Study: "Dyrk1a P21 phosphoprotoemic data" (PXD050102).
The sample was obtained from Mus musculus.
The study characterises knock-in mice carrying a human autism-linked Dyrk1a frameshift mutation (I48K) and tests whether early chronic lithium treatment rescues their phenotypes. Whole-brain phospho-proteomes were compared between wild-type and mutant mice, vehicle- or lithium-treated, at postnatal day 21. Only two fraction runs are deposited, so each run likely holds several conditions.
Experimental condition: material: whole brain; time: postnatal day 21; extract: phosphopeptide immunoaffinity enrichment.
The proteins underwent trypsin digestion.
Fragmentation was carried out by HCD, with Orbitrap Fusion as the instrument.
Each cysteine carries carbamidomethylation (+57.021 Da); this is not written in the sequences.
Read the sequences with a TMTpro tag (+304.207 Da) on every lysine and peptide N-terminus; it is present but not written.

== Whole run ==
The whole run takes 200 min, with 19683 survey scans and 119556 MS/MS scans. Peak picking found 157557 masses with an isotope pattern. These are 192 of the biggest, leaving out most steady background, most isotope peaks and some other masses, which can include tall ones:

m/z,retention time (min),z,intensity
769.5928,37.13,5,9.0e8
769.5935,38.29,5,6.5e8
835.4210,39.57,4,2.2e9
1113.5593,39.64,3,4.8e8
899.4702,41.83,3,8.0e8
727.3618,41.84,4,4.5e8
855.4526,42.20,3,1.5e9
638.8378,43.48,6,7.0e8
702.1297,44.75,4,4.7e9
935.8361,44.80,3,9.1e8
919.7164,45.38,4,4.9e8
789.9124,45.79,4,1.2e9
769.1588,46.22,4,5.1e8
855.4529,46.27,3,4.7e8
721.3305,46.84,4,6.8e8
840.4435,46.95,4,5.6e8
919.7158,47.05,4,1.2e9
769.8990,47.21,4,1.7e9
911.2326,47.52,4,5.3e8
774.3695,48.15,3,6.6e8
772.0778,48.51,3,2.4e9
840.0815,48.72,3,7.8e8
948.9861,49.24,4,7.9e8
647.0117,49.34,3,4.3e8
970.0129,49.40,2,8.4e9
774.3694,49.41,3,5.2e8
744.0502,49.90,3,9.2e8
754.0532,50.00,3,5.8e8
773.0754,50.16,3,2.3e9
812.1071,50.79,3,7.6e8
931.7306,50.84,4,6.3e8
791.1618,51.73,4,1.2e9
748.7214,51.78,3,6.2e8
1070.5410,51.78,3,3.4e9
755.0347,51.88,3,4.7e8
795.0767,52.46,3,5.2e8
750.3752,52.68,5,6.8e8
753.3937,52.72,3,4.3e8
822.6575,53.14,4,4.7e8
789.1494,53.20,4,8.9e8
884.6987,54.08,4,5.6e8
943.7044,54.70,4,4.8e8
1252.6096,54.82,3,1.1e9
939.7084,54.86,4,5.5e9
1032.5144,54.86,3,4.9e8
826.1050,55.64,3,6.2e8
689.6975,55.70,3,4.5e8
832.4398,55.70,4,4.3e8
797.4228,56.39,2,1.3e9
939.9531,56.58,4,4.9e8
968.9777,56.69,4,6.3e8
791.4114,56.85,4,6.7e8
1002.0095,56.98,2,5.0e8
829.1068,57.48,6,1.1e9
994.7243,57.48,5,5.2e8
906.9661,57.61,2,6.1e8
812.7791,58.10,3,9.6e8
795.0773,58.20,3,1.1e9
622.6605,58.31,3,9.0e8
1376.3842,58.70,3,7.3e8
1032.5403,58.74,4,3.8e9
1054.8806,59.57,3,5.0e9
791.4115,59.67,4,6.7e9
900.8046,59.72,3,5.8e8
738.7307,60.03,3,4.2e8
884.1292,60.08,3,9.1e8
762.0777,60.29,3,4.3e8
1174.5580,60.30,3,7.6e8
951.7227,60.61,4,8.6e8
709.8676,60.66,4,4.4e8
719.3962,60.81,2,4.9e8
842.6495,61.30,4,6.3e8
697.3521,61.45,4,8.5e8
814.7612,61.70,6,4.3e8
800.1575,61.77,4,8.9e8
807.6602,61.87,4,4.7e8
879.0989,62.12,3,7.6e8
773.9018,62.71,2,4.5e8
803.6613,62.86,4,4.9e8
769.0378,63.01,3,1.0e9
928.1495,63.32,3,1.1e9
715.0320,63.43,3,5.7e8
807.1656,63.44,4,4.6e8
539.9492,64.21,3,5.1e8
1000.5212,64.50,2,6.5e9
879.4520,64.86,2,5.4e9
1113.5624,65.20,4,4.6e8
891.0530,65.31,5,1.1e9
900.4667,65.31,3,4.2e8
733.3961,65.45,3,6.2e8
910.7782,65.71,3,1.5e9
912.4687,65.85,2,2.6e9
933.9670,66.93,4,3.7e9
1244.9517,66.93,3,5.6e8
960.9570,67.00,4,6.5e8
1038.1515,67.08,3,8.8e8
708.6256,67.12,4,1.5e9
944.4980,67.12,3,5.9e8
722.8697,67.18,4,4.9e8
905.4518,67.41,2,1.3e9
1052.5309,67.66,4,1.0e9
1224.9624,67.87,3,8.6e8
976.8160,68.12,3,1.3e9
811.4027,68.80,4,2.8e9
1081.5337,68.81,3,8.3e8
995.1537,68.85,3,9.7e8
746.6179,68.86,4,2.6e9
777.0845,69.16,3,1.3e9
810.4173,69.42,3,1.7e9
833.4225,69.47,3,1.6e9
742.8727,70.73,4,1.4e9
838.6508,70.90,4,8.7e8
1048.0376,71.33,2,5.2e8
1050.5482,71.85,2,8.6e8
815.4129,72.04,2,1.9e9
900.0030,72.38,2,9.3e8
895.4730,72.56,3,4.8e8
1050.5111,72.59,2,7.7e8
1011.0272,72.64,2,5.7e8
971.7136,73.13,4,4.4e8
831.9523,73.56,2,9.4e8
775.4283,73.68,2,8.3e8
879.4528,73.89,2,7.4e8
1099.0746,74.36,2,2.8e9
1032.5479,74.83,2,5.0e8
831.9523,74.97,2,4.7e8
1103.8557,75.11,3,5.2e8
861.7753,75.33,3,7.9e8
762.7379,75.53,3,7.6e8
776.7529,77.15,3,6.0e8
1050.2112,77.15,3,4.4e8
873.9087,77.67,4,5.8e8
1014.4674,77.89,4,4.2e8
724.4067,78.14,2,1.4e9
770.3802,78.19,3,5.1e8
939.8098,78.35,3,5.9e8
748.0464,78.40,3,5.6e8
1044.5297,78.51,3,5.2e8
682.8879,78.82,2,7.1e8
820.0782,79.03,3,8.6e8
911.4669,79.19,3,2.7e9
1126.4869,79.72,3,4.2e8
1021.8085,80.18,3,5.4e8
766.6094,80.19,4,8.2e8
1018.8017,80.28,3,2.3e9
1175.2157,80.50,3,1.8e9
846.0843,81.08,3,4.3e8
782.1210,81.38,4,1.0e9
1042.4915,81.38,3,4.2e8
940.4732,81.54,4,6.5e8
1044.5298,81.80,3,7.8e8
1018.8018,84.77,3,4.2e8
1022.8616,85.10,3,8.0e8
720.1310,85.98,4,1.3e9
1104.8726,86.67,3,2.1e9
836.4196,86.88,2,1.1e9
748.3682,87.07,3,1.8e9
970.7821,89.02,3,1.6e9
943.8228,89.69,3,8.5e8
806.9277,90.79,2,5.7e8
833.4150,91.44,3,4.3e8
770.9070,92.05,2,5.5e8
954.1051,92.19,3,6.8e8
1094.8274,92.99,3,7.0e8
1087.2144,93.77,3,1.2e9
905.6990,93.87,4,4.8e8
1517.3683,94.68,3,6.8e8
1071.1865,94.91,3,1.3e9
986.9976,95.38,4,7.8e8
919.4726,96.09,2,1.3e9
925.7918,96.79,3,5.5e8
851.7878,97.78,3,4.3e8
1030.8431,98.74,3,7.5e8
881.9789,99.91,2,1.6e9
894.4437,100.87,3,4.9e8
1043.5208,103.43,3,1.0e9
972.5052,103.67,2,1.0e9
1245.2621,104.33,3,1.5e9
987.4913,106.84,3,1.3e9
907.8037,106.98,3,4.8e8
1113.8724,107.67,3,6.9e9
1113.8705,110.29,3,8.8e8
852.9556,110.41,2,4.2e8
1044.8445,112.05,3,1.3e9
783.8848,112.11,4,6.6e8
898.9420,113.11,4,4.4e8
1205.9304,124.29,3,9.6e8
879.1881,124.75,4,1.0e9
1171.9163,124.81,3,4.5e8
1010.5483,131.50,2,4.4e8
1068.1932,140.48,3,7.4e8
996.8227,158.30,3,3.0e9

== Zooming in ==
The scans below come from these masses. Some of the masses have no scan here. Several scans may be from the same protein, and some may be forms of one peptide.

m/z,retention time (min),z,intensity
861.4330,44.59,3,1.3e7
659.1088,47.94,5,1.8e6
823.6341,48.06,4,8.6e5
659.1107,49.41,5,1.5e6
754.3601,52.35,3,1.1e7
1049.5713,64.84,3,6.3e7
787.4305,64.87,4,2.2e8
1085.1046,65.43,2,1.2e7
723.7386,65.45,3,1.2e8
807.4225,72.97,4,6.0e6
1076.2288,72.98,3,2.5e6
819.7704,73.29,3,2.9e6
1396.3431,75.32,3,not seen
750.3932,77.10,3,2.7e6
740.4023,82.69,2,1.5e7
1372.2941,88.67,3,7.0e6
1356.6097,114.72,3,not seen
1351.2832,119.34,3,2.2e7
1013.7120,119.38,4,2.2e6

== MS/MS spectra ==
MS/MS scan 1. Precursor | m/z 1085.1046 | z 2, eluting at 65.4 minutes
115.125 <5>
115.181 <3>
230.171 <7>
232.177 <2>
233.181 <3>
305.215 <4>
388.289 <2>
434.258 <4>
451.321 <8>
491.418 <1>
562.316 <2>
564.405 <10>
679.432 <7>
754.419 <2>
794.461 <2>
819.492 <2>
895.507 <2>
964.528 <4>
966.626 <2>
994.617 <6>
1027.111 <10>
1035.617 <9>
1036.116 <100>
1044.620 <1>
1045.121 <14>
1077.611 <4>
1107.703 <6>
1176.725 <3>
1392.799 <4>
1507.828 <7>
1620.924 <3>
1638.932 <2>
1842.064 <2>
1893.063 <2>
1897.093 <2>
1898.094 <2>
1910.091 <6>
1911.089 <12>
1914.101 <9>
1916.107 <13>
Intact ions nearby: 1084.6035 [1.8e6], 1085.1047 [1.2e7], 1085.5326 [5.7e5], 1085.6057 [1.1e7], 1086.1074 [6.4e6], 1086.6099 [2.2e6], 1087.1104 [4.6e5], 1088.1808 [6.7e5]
Best candidate: EQKLS[Phospho]TDDLK (confidence 0.98)
Identified fragments: 305.22 = intact tag, 434.26 = b1, 451.32 = y1, 562.32 = b2, 564.41 = y2, 679.43 = y3, 754.42 = b8-H3PO4++, 794.46 = y4, 819.49 = y9-H3PO4++, 895.51 = y5, 964.53 = y6-H3PO4, 966.63 = a3, 994.62 = b3, 1036.12 = parent-H3PO4++, 1077.61 = y7-H3PO4, 1107.70 = b4, 1176.73 = b5-H3PO4, 1392.80 = b7-H3PO4, 1507.83 = b8-H3PO4, 1620.92 = b9-H3PO4

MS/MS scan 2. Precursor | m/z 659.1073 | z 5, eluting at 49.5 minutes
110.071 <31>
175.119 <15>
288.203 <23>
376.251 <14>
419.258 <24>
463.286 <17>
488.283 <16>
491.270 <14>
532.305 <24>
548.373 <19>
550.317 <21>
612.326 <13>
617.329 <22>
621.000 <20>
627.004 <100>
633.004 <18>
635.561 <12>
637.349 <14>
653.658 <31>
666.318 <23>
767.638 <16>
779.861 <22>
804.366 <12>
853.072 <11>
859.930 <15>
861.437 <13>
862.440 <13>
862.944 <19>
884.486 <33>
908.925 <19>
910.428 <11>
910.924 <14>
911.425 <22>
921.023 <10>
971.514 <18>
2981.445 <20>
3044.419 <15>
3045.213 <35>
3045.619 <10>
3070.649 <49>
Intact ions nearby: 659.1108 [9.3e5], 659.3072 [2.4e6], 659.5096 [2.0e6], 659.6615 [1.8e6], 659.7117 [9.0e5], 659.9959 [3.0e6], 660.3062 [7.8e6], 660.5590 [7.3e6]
Best candidate: ASSSPGRPPS[Phospho]FTQDCSHHSPGLEAEIR (confidence 0.55); ASSSPGRPPSFT[Phospho]QDCSHHSPGLEAEIR (confidence 0.15); ASSSPGRPPSFTQDCS[Phospho]HHSPGLEAEIR (confidence 0.10); ASSS[Phospho]PGRPPSFTQDCSHHSPGLEAEIR (confidence 0.10)
Positional isomers that this scan does not fully resolve.
Identified fragments for the first candidate: 110.07 = H immonium, 175.12 = y1, 288.20 = y2, 376.25 = b1, 463.29 = b2, 488.28 = y4, 532.31 = b3-H2O, 550.32 = b3, 617.33 = y5, 637.35 = b4, 804.37 = y14++, 884.49 = y8, 971.51 = y9

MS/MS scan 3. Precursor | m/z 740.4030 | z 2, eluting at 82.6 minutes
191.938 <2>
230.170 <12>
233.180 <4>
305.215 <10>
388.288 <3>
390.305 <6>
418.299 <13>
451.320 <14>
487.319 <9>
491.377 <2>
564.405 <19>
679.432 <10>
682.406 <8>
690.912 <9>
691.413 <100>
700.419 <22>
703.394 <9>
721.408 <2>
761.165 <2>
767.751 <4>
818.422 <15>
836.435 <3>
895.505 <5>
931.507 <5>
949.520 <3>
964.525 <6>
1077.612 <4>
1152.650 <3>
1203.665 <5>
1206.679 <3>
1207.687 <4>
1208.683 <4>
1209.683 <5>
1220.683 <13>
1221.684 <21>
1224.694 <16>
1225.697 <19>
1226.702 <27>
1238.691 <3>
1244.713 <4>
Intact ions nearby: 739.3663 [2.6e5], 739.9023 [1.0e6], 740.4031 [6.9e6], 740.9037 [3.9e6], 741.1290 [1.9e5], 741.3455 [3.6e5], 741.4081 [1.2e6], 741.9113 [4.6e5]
Compared with scan 1, this peptide measures about 689.40 Da lighter. Recurring here: scan 1's y1, y2, y3 and y5. Moved by the same mass: scan 1's b4 to 418.30 (b1 here).
Best candidate: LS[Phospho]TDDLK (confidence 0.98)
Identified fragments: 305.22 = intact tag, 390.31 = a1, 418.30 = b1, 451.32 = y1, 487.32 = b2-H3PO4, 564.41 = y2, 679.43 = y3, 691.41 = parent-H3PO4++, 703.39 = b4-H3PO4, 818.42 = b5-H3PO4, 895.51 = y5, 931.51 = b6-H3PO4, 964.53 = y6-H3PO4

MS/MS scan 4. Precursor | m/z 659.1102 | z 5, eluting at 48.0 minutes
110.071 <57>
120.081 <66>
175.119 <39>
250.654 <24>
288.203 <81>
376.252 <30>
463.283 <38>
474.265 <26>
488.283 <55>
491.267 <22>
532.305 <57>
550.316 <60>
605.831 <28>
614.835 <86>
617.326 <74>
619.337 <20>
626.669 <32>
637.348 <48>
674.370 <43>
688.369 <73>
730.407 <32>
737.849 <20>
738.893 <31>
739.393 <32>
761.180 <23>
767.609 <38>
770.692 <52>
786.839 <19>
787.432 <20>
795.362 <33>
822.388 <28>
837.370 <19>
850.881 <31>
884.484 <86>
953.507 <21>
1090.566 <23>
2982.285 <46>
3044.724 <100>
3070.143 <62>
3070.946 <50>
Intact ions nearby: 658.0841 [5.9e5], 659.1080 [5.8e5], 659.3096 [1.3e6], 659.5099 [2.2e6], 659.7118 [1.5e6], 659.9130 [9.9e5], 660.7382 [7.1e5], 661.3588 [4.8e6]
Best candidate: ASSSPGRPPSFTQDCSHHS[Phospho]PGLEAEIR (confidence 0.99)
Identified fragments: 110.07 = H immonium, 120.08 = F immonium, 175.12 = y1, 288.20 = y2, 376.25 = b1, 463.28 = b2, 474.27 = b7++, 488.28 = y4, 532.31 = b3-H2O, 550.32 = b3, 605.83 = b10-H2O++, 614.84 = b10++, 617.33 = y5, 619.34 = b4-H2O, 637.35 = b4, 688.37 = b11++, 730.41 = y6, 737.85 = y13-H3PO4++, 738.89 = b12++, 739.39 = b12++ M+1, 786.84 = y13++, 787.43 = y7, 795.36 = y14-H3PO4++, 884.48 = y8, 953.51 = y9-H3PO4, 1090.57 = y10-H3PO4

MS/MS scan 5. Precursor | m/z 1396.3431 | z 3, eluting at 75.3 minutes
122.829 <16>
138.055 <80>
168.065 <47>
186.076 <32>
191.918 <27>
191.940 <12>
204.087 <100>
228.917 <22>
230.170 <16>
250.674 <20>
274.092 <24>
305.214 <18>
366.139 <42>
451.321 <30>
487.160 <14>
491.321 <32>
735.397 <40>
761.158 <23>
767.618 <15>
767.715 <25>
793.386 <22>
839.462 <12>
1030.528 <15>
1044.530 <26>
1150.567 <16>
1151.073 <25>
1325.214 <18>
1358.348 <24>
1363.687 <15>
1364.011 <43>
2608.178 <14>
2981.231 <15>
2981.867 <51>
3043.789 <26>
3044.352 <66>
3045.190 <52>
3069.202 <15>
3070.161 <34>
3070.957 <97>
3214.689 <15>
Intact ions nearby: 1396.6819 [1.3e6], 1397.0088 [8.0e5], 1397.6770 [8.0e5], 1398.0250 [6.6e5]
Best candidate: SNTQPSSCSSEVSKPDGAGEGPAQS[Phospho]LTEQMK (confidence 0.30); SNTQPSSCSSEVSKPDGAGEGPAQSLT[Phospho]EQMK (confidence 0.30); anything else (confidence 0.40)
Positional isomers that this scan does not fully resolve.
Identified fragments for the first candidate: 305.21 = intact tag, 451.32 = y1, 735.40 = b4, 839.46 = y4, 1044.53 = b14++, 1150.57 = b16++, 1151.07 = b16++ M+1, 1363.69 = parent-H3PO4+++, 1364.01 = parent-H3PO4+++ M+1

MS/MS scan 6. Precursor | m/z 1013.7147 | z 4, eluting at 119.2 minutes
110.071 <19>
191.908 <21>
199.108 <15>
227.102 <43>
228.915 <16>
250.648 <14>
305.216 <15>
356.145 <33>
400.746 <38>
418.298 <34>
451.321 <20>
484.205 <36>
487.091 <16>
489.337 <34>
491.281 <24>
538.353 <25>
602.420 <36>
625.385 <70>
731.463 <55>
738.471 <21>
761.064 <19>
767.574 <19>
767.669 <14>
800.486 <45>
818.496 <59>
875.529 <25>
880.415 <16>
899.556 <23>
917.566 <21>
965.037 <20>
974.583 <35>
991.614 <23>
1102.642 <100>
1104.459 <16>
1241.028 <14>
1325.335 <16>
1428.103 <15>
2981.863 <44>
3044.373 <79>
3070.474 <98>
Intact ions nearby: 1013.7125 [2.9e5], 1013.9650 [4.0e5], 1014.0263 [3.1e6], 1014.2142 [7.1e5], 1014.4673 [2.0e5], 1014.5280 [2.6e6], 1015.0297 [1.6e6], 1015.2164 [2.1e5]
Best candidate: IALESVGQPEEQMESGNCS[Phospho]GGDDDWTHLSSK (confidence 0.40); IALESVGQPEEQMES[Phospho]GNCSGGDDDWTHLSSK (confidence 0.40); IALESVGQPEEQMESGNCSGGDDDWT[Phospho]HLSSK (confidence 0.10)
Positional isomers that this scan does not fully resolve.
Identified fragments for the first candidate: 110.07 = H immonium, 199.11 = int. PE-CO, 227.10 = int. PE, 305.22 = intact tag, 356.15 = int. PEE, 418.30 = b1, 451.32 = y1, 484.21 = int. QPEE, 489.34 = b2, 538.35 = y2, 602.42 = b3, 625.39 = y3, 731.46 = b4, 738.47 = y4, 800.49 = b5-H2O, 818.50 = b5, 875.53 = y5, 899.56 = b6-H2O, 917.57 = b6, 974.58 = b7, 1102.64 = b8

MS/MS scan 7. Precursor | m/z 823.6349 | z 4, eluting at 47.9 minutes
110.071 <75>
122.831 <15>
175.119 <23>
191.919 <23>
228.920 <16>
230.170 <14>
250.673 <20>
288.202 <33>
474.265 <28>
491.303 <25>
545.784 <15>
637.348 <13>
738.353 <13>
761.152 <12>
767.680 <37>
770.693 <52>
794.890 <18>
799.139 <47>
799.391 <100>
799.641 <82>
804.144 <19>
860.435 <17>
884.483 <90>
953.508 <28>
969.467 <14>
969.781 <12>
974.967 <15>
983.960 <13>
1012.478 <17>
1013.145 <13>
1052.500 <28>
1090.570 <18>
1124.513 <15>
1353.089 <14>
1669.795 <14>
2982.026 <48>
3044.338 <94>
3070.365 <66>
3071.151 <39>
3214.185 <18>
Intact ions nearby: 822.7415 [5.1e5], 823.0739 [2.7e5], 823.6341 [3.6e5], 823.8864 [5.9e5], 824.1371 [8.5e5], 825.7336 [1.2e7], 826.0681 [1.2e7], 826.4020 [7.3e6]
The same neutral mass as scan 4, at another charge and at about the same time. Shared peaks include scan 4's b4, b7++, y1, y2 and y8.
Best candidate: ASSSPGRPPSFTQDCSHHS[Phospho]PGLEAEIR (confidence 0.90)
Identified fragments: 110.07 = H immonium, 175.12 = y1, 288.20 = y2, 474.27 = b7++, 545.78 = y10-H3PO4++, 637.35 = b4, 799.14 = parent-H3PO4++++, 799.39 = parent-H3PO4++++ M+1, 799.64 = parent-H3PO4++++ M+2, 860.44 = b14++, 884.48 = y8, 953.51 = y9-H3PO4, 974.97 = b16-H2O++, 983.96 = b16++, 1052.50 = b17++, 1090.57 = y10-H3PO4

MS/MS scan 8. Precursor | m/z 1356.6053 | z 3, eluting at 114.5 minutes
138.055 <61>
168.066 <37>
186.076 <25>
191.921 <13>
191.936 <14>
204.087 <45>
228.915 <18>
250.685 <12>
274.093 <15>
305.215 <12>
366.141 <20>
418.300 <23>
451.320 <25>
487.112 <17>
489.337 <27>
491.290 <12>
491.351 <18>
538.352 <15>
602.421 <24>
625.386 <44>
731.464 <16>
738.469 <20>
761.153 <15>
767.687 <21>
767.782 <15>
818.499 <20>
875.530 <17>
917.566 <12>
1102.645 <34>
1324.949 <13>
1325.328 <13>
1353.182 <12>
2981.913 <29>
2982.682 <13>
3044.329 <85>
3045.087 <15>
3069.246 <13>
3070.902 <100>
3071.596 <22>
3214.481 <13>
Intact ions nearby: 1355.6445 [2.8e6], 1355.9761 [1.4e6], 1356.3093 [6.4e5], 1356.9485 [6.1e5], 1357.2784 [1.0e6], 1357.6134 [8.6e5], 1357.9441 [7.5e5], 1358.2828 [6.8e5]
Best candidate: IALESVGQPEEQM[Oxidation]ES[Phospho]GNCSGGDDDWTHLSSK (confidence 0.35); IALESVGQPEEQM[Oxidation]ESGNCS[Phospho]GGDDDWTHLSSK (confidence 0.35); IALESVGQPEEQM[Oxidation]ESGNCSGGDDDWT[Phospho]HLSSK (confidence 0.20)
Positional isomers that this scan does not fully resolve.
Identified fragments for the first candidate: 305.22 = intact tag, 418.30 = b1, 451.32 = y1, 489.34 = b2, 538.35 = y2, 602.42 = b3, 625.39 = y3, 731.46 = b4, 738.47 = y4, 818.50 = b5, 875.53 = y5, 917.57 = b6, 1102.65 = b8

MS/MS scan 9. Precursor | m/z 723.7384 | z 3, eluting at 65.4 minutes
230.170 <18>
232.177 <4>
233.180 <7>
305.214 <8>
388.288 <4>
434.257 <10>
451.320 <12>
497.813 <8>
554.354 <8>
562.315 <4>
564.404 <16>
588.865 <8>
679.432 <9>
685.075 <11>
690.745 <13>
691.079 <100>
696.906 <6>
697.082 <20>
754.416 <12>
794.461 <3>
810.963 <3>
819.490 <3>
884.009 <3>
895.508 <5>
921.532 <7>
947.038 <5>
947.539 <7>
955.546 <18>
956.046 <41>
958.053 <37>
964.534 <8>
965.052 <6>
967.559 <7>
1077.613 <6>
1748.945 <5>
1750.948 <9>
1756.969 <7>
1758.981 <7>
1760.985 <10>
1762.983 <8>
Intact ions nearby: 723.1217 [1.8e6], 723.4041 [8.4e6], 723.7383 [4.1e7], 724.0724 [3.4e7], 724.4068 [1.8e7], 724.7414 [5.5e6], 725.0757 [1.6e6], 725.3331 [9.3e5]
Same neutral mass as scan 1, in a different charge state and at about the same time. Recurring here: scan 1's b1, b2, y1, y2, y3, y4 and y5.
Best candidate: EQKLS[Phospho]TDDLK (confidence 0.99)
Identified fragments: 305.21 = intact tag, 434.26 = b1, 451.32 = y1, 497.81 = b3++, 554.35 = b4++, 562.32 = b2, 564.40 = y2, 588.87 = b5-H3PO4++, 679.43 = y3, 691.08 = parent-H3PO4+++, 696.91 = b7-H3PO4++, 754.42 = b8-H3PO4++, 794.46 = y4, 810.96 = b9-H3PO4++, 819.49 = y9-H3PO4++, 895.51 = y5, 964.53 = y6-H3PO4, 1077.61 = y7-H3PO4

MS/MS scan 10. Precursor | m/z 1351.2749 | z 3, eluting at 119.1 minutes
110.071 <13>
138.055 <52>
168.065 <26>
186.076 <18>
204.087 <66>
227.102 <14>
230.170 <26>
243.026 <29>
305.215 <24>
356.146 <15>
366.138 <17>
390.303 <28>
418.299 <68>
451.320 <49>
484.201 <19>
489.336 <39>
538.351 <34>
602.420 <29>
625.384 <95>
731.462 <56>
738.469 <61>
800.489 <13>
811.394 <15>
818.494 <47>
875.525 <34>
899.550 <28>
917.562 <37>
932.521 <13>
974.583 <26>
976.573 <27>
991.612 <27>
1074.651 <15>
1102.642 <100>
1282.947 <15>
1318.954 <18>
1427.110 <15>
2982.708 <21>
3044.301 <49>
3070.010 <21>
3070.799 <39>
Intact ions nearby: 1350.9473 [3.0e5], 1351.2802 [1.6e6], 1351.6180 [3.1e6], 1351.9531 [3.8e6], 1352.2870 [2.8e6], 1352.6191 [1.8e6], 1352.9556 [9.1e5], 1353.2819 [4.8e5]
Best candidate: IALESVGQPEEQMES[Phospho]GNCSGGDDDWTHLSSK (confidence 0.50); IALESVGQPEEQMESGNCS[Phospho]GGDDDWTHLSSK (confidence 0.45)
Positional isomers that this scan does not fully resolve.
Identified fragments for the first candidate: 110.07 = H immonium, 227.10 = int. PE, 305.22 = intact tag, 356.15 = int. PEE, 390.30 = a1, 418.30 = b1, 451.32 = y1, 484.20 = int. QPEE, 489.34 = b2, 538.35 = y2, 602.42 = b3, 625.38 = y3, 731.46 = b4, 738.47 = y4, 800.49 = b5-H2O, 811.39 = y12++, 818.49 = b5, 875.53 = y5, 899.55 = b6-H2O, 917.56 = b6, 974.58 = b7, 976.57 = y6, 1074.65 = a8, 1102.64 = b8

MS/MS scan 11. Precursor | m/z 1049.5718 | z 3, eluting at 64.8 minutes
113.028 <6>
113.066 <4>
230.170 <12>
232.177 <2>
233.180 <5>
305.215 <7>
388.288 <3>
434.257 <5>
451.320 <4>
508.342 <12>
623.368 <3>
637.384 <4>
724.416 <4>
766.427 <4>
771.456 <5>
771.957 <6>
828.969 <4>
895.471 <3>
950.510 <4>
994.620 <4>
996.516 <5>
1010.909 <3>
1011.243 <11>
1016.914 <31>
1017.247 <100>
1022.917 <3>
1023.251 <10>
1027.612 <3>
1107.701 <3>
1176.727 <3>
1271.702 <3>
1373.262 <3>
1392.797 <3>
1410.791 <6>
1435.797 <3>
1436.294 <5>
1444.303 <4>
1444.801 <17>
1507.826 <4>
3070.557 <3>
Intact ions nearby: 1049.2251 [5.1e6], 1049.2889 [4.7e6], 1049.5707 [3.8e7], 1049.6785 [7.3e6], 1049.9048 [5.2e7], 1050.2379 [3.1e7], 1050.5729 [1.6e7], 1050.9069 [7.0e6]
Compared with scan 1, this peptide measures about 977.50 Da heavier. Recurring here: that scan's b1, b3, b4 and y1.
Best candidate: EQKLS[Phospho]TDDLKTEEEGK (confidence 0.80); EQKLST[Phospho]DDLKTEEEGK (confidence 0.20)
Positional isomers that this scan does not fully resolve.
Identified fragments for the first candidate: 305.22 = intact tag, 434.26 = b1, 451.32 = y1, 508.34 = y2, 637.38 = y3, 766.43 = y4, 771.46 = y8++, 771.96 = y8++ M+1, 828.97 = y9++, 895.47 = y5, 994.62 = b3, 996.52 = y6, 1016.91 = parent-H3PO4+++, 1017.25 = parent-H3PO4+++ M+1, 1107.70 = b4, 1176.73 = b5-H3PO4, 1392.80 = b7-H3PO4, 1507.83 = b8-H3PO4

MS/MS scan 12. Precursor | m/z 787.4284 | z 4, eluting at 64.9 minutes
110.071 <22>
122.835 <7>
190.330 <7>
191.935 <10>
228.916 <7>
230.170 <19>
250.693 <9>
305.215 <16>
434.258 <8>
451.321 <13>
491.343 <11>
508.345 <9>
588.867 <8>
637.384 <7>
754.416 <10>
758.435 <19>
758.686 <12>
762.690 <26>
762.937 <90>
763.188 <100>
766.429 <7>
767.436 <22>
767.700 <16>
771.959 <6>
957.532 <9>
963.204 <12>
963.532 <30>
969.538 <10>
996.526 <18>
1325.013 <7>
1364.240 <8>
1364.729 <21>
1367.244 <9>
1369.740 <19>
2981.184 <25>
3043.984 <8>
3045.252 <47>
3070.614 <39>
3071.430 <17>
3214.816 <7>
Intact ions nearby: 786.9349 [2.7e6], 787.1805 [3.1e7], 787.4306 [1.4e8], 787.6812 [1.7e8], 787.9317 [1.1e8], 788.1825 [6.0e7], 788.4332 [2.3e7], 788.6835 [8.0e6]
Best candidate: EQKLS[Phospho]TDDLKTEEEGK (confidence 0.95)
Identified fragments: 305.22 = intact tag, 434.26 = b1, 451.32 = y1, 508.35 = y2, 588.87 = b5-H3PO4++, 637.38 = y3, 754.42 = b8-H3PO4++, 762.94 = parent-H3PO4++++, 763.19 = parent-H3PO4++++ M+1, 766.43 = y4, 996.53 = y6

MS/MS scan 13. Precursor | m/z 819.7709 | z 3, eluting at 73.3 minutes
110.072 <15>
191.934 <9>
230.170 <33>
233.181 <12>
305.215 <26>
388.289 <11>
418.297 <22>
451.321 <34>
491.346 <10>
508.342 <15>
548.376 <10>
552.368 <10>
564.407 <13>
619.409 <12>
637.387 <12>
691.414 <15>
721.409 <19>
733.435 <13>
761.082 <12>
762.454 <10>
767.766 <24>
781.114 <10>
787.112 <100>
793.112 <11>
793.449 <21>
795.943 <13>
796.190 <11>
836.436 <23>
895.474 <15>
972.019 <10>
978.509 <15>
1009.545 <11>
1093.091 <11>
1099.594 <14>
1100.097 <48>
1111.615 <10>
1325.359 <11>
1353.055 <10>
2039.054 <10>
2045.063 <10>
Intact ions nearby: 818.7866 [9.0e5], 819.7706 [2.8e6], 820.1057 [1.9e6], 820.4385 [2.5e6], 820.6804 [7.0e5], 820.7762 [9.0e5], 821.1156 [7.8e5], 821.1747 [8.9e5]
Against scan 12, this peptide measures about 689.39 Da lighter. Recurring here: scan 12's y1, y2 and y3.
Best candidate: LSTDDLKT[Phospho]EEEGK (confidence 0.99)
Identified fragments: 305.22 = intact tag, 418.30 = b1, 451.32 = y1, 508.34 = y2, 637.39 = y3, 691.41 = b7++, 721.41 = b4, 762.45 = y8-H3PO4++, 787.11 = parent-H3PO4+++, 836.44 = b5, 895.47 = y5, 978.51 = y6-H3PO4

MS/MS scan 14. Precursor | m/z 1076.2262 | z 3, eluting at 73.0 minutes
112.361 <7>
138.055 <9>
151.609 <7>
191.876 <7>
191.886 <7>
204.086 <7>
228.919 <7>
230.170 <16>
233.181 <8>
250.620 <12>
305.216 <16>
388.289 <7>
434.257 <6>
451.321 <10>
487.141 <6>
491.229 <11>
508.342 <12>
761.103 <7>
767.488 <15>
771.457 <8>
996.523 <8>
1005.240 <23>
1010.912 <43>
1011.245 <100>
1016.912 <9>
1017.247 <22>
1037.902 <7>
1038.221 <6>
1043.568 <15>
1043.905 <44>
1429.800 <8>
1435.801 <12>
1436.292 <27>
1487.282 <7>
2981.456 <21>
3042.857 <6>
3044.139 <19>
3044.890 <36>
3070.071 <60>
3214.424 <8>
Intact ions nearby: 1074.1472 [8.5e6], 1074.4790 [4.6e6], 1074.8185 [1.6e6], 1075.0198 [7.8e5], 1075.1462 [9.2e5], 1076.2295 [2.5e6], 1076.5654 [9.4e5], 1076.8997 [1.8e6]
Compared with scan 12, this peptide measures about 79.97 Da heavier. The peaks in common include that scan's b1, y1, y2 and y6.
Best candidate: EQKLS[Phospho]T[Phospho]DDLKTEEEGK (confidence 0.90)
Identified fragments: 305.22 = intact tag, 434.26 = b1, 451.32 = y1, 508.34 = y2, 771.46 = y8++, 996.52 = y6, 1043.57 = parent-H3PO4+++, 1043.91 = parent-H3PO4+++ M+1

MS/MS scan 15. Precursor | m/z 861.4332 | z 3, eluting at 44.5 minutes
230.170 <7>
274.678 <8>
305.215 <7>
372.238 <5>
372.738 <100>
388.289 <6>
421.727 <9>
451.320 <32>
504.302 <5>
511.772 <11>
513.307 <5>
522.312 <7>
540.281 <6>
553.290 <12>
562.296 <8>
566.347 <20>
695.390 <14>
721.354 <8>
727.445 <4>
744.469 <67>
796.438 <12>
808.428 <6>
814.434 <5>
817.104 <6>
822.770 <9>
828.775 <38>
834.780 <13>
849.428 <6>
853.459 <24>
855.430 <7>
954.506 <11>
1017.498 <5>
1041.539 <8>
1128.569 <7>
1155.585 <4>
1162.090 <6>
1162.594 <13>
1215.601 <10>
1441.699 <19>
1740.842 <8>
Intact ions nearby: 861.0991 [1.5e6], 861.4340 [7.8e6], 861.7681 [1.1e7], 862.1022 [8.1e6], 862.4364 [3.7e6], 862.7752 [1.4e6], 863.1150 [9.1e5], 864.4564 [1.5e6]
Best candidate: SRLT[Phospho]PTTPESSSTGTEDK (confidence 0.90); S[Phospho]RLTPTTPESSSTGTEDK (confidence 0.05)
Positional isomers that this scan does not fully resolve.
Identified fragments for the first candidate: 274.68 = b2++, 305.22 = intact tag, 372.74 = b4-H3PO4++, 421.73 = b4++, 451.32 = y1, 511.77 = b6-H2O++, 522.31 = b7-H3PO4++, 562.30 = b7-H2O++, 566.35 = y2, 695.39 = y3, 721.35 = y11++, 744.47 = b4-H3PO4, 796.44 = y4, 828.78 = parent-H3PO4+++, 853.46 = y5, 855.43 = parent-H2O+++, 954.51 = y6, 1017.50 = b17-H3PO4++, 1041.54 = y7, 1128.57 = y8, 1215.60 = y9, 1441.70 = y11, 1740.84 = y14

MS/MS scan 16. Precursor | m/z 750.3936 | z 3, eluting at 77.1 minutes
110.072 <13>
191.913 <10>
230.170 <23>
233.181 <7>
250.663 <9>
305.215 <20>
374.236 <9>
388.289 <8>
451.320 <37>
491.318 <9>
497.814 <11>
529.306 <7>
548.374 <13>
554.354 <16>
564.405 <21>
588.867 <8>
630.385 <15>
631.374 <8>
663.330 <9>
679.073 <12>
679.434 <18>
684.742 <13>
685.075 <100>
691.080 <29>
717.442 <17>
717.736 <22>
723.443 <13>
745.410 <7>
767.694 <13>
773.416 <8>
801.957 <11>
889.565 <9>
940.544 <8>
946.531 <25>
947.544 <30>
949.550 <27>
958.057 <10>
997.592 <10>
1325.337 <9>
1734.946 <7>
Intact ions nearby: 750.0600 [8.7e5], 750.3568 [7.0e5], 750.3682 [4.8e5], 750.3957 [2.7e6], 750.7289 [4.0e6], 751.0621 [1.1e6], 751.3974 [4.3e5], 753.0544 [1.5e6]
Compared with scan 1, this peptide measures about 79.96 Da heavier. The peaks in common include that scan's y1, y2 and y3.
Best candidate: EQKLS[Phospho]T[Phospho]DDLK (confidence 0.99)
Identified fragments: 305.22 = intact tag, 451.32 = y1, 497.81 = b3++, 554.35 = b4++, 564.41 = y2, 588.87 = b5-H3PO4++, 679.43 = y3, 717.74 = parent-H3PO4+++

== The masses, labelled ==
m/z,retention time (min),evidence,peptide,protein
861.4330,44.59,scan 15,SRLT[Phospho]PTTPESSSTGTEDK (site uncertain),Sqstm1
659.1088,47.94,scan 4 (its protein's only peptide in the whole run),ASSSPGRPPSFTQDCSHHS[Phospho]PGLEAEIR,Farp2 (rests on one peptide)
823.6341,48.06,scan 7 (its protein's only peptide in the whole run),ASSSPGRPPSFTQDCSHHS[Phospho]PGLEAEIR,Farp2 (rests on one peptide)
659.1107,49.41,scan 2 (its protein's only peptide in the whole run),ASSSPGRPPS[Phospho]FTQDCSHHSPGLEAEIR (site uncertain),Farp2 (rests on one peptide)
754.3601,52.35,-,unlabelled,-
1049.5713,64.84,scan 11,EQKLS[Phospho]TDDLKTEEEGK (site uncertain),Scn2b
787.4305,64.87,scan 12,EQKLS[Phospho]TDDLKTEEEGK,Scn2b
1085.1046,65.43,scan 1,EQKLS[Phospho]TDDLK,Scn2b
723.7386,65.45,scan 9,EQKLS[Phospho]TDDLK,Scn2b
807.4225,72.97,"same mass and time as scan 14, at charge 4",EQKLS[Phospho]T[Phospho]DDLKTEEEGK,Scn2b
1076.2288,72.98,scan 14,EQKLS[Phospho]T[Phospho]DDLKTEEEGK,Scn2b
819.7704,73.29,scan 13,LSTDDLKT[Phospho]EEEGK,Scn2b
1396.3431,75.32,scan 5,SNTQPSSCSSEVSKPDGAGEGPAQS[Phospho]LTEQMK (only a guess),"Sqstm1, if the peptide is right"
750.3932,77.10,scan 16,EQKLS[Phospho]T[Phospho]DDLK,Scn2b
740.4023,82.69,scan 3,LS[Phospho]TDDLK,Scn2b
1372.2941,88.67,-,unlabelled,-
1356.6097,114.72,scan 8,IALESVGQPEEQM[Oxidation]ES[Phospho]GNCSGGDDDWTHLSSK (site uncertain),Sqstm1
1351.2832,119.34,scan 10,IALESVGQPEEQMES[Phospho]GNCSGGDDDWTHLSSK (site uncertain),Sqstm1
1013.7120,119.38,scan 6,IALESVGQPEEQMESGNCS[Phospho]GGDDDWTHLSSK (site uncertain),Sqstm1

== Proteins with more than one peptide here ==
- Scans 1, 3, 9, 11, 12, 13, 14 and 16: 4 peptides of Sodium channel regulatory subunit beta-2 (Scn2b, Q56A07). These scans cover residues 188-203 of its 215 residues.
- Scans 6, 8, 10 and 15: 2 peptides of Sequestosome-1 (Sqstm1, Q64337). These scans cover residues 266-283 and 316-346 of its 442 residues. Scan 5 may belong here too.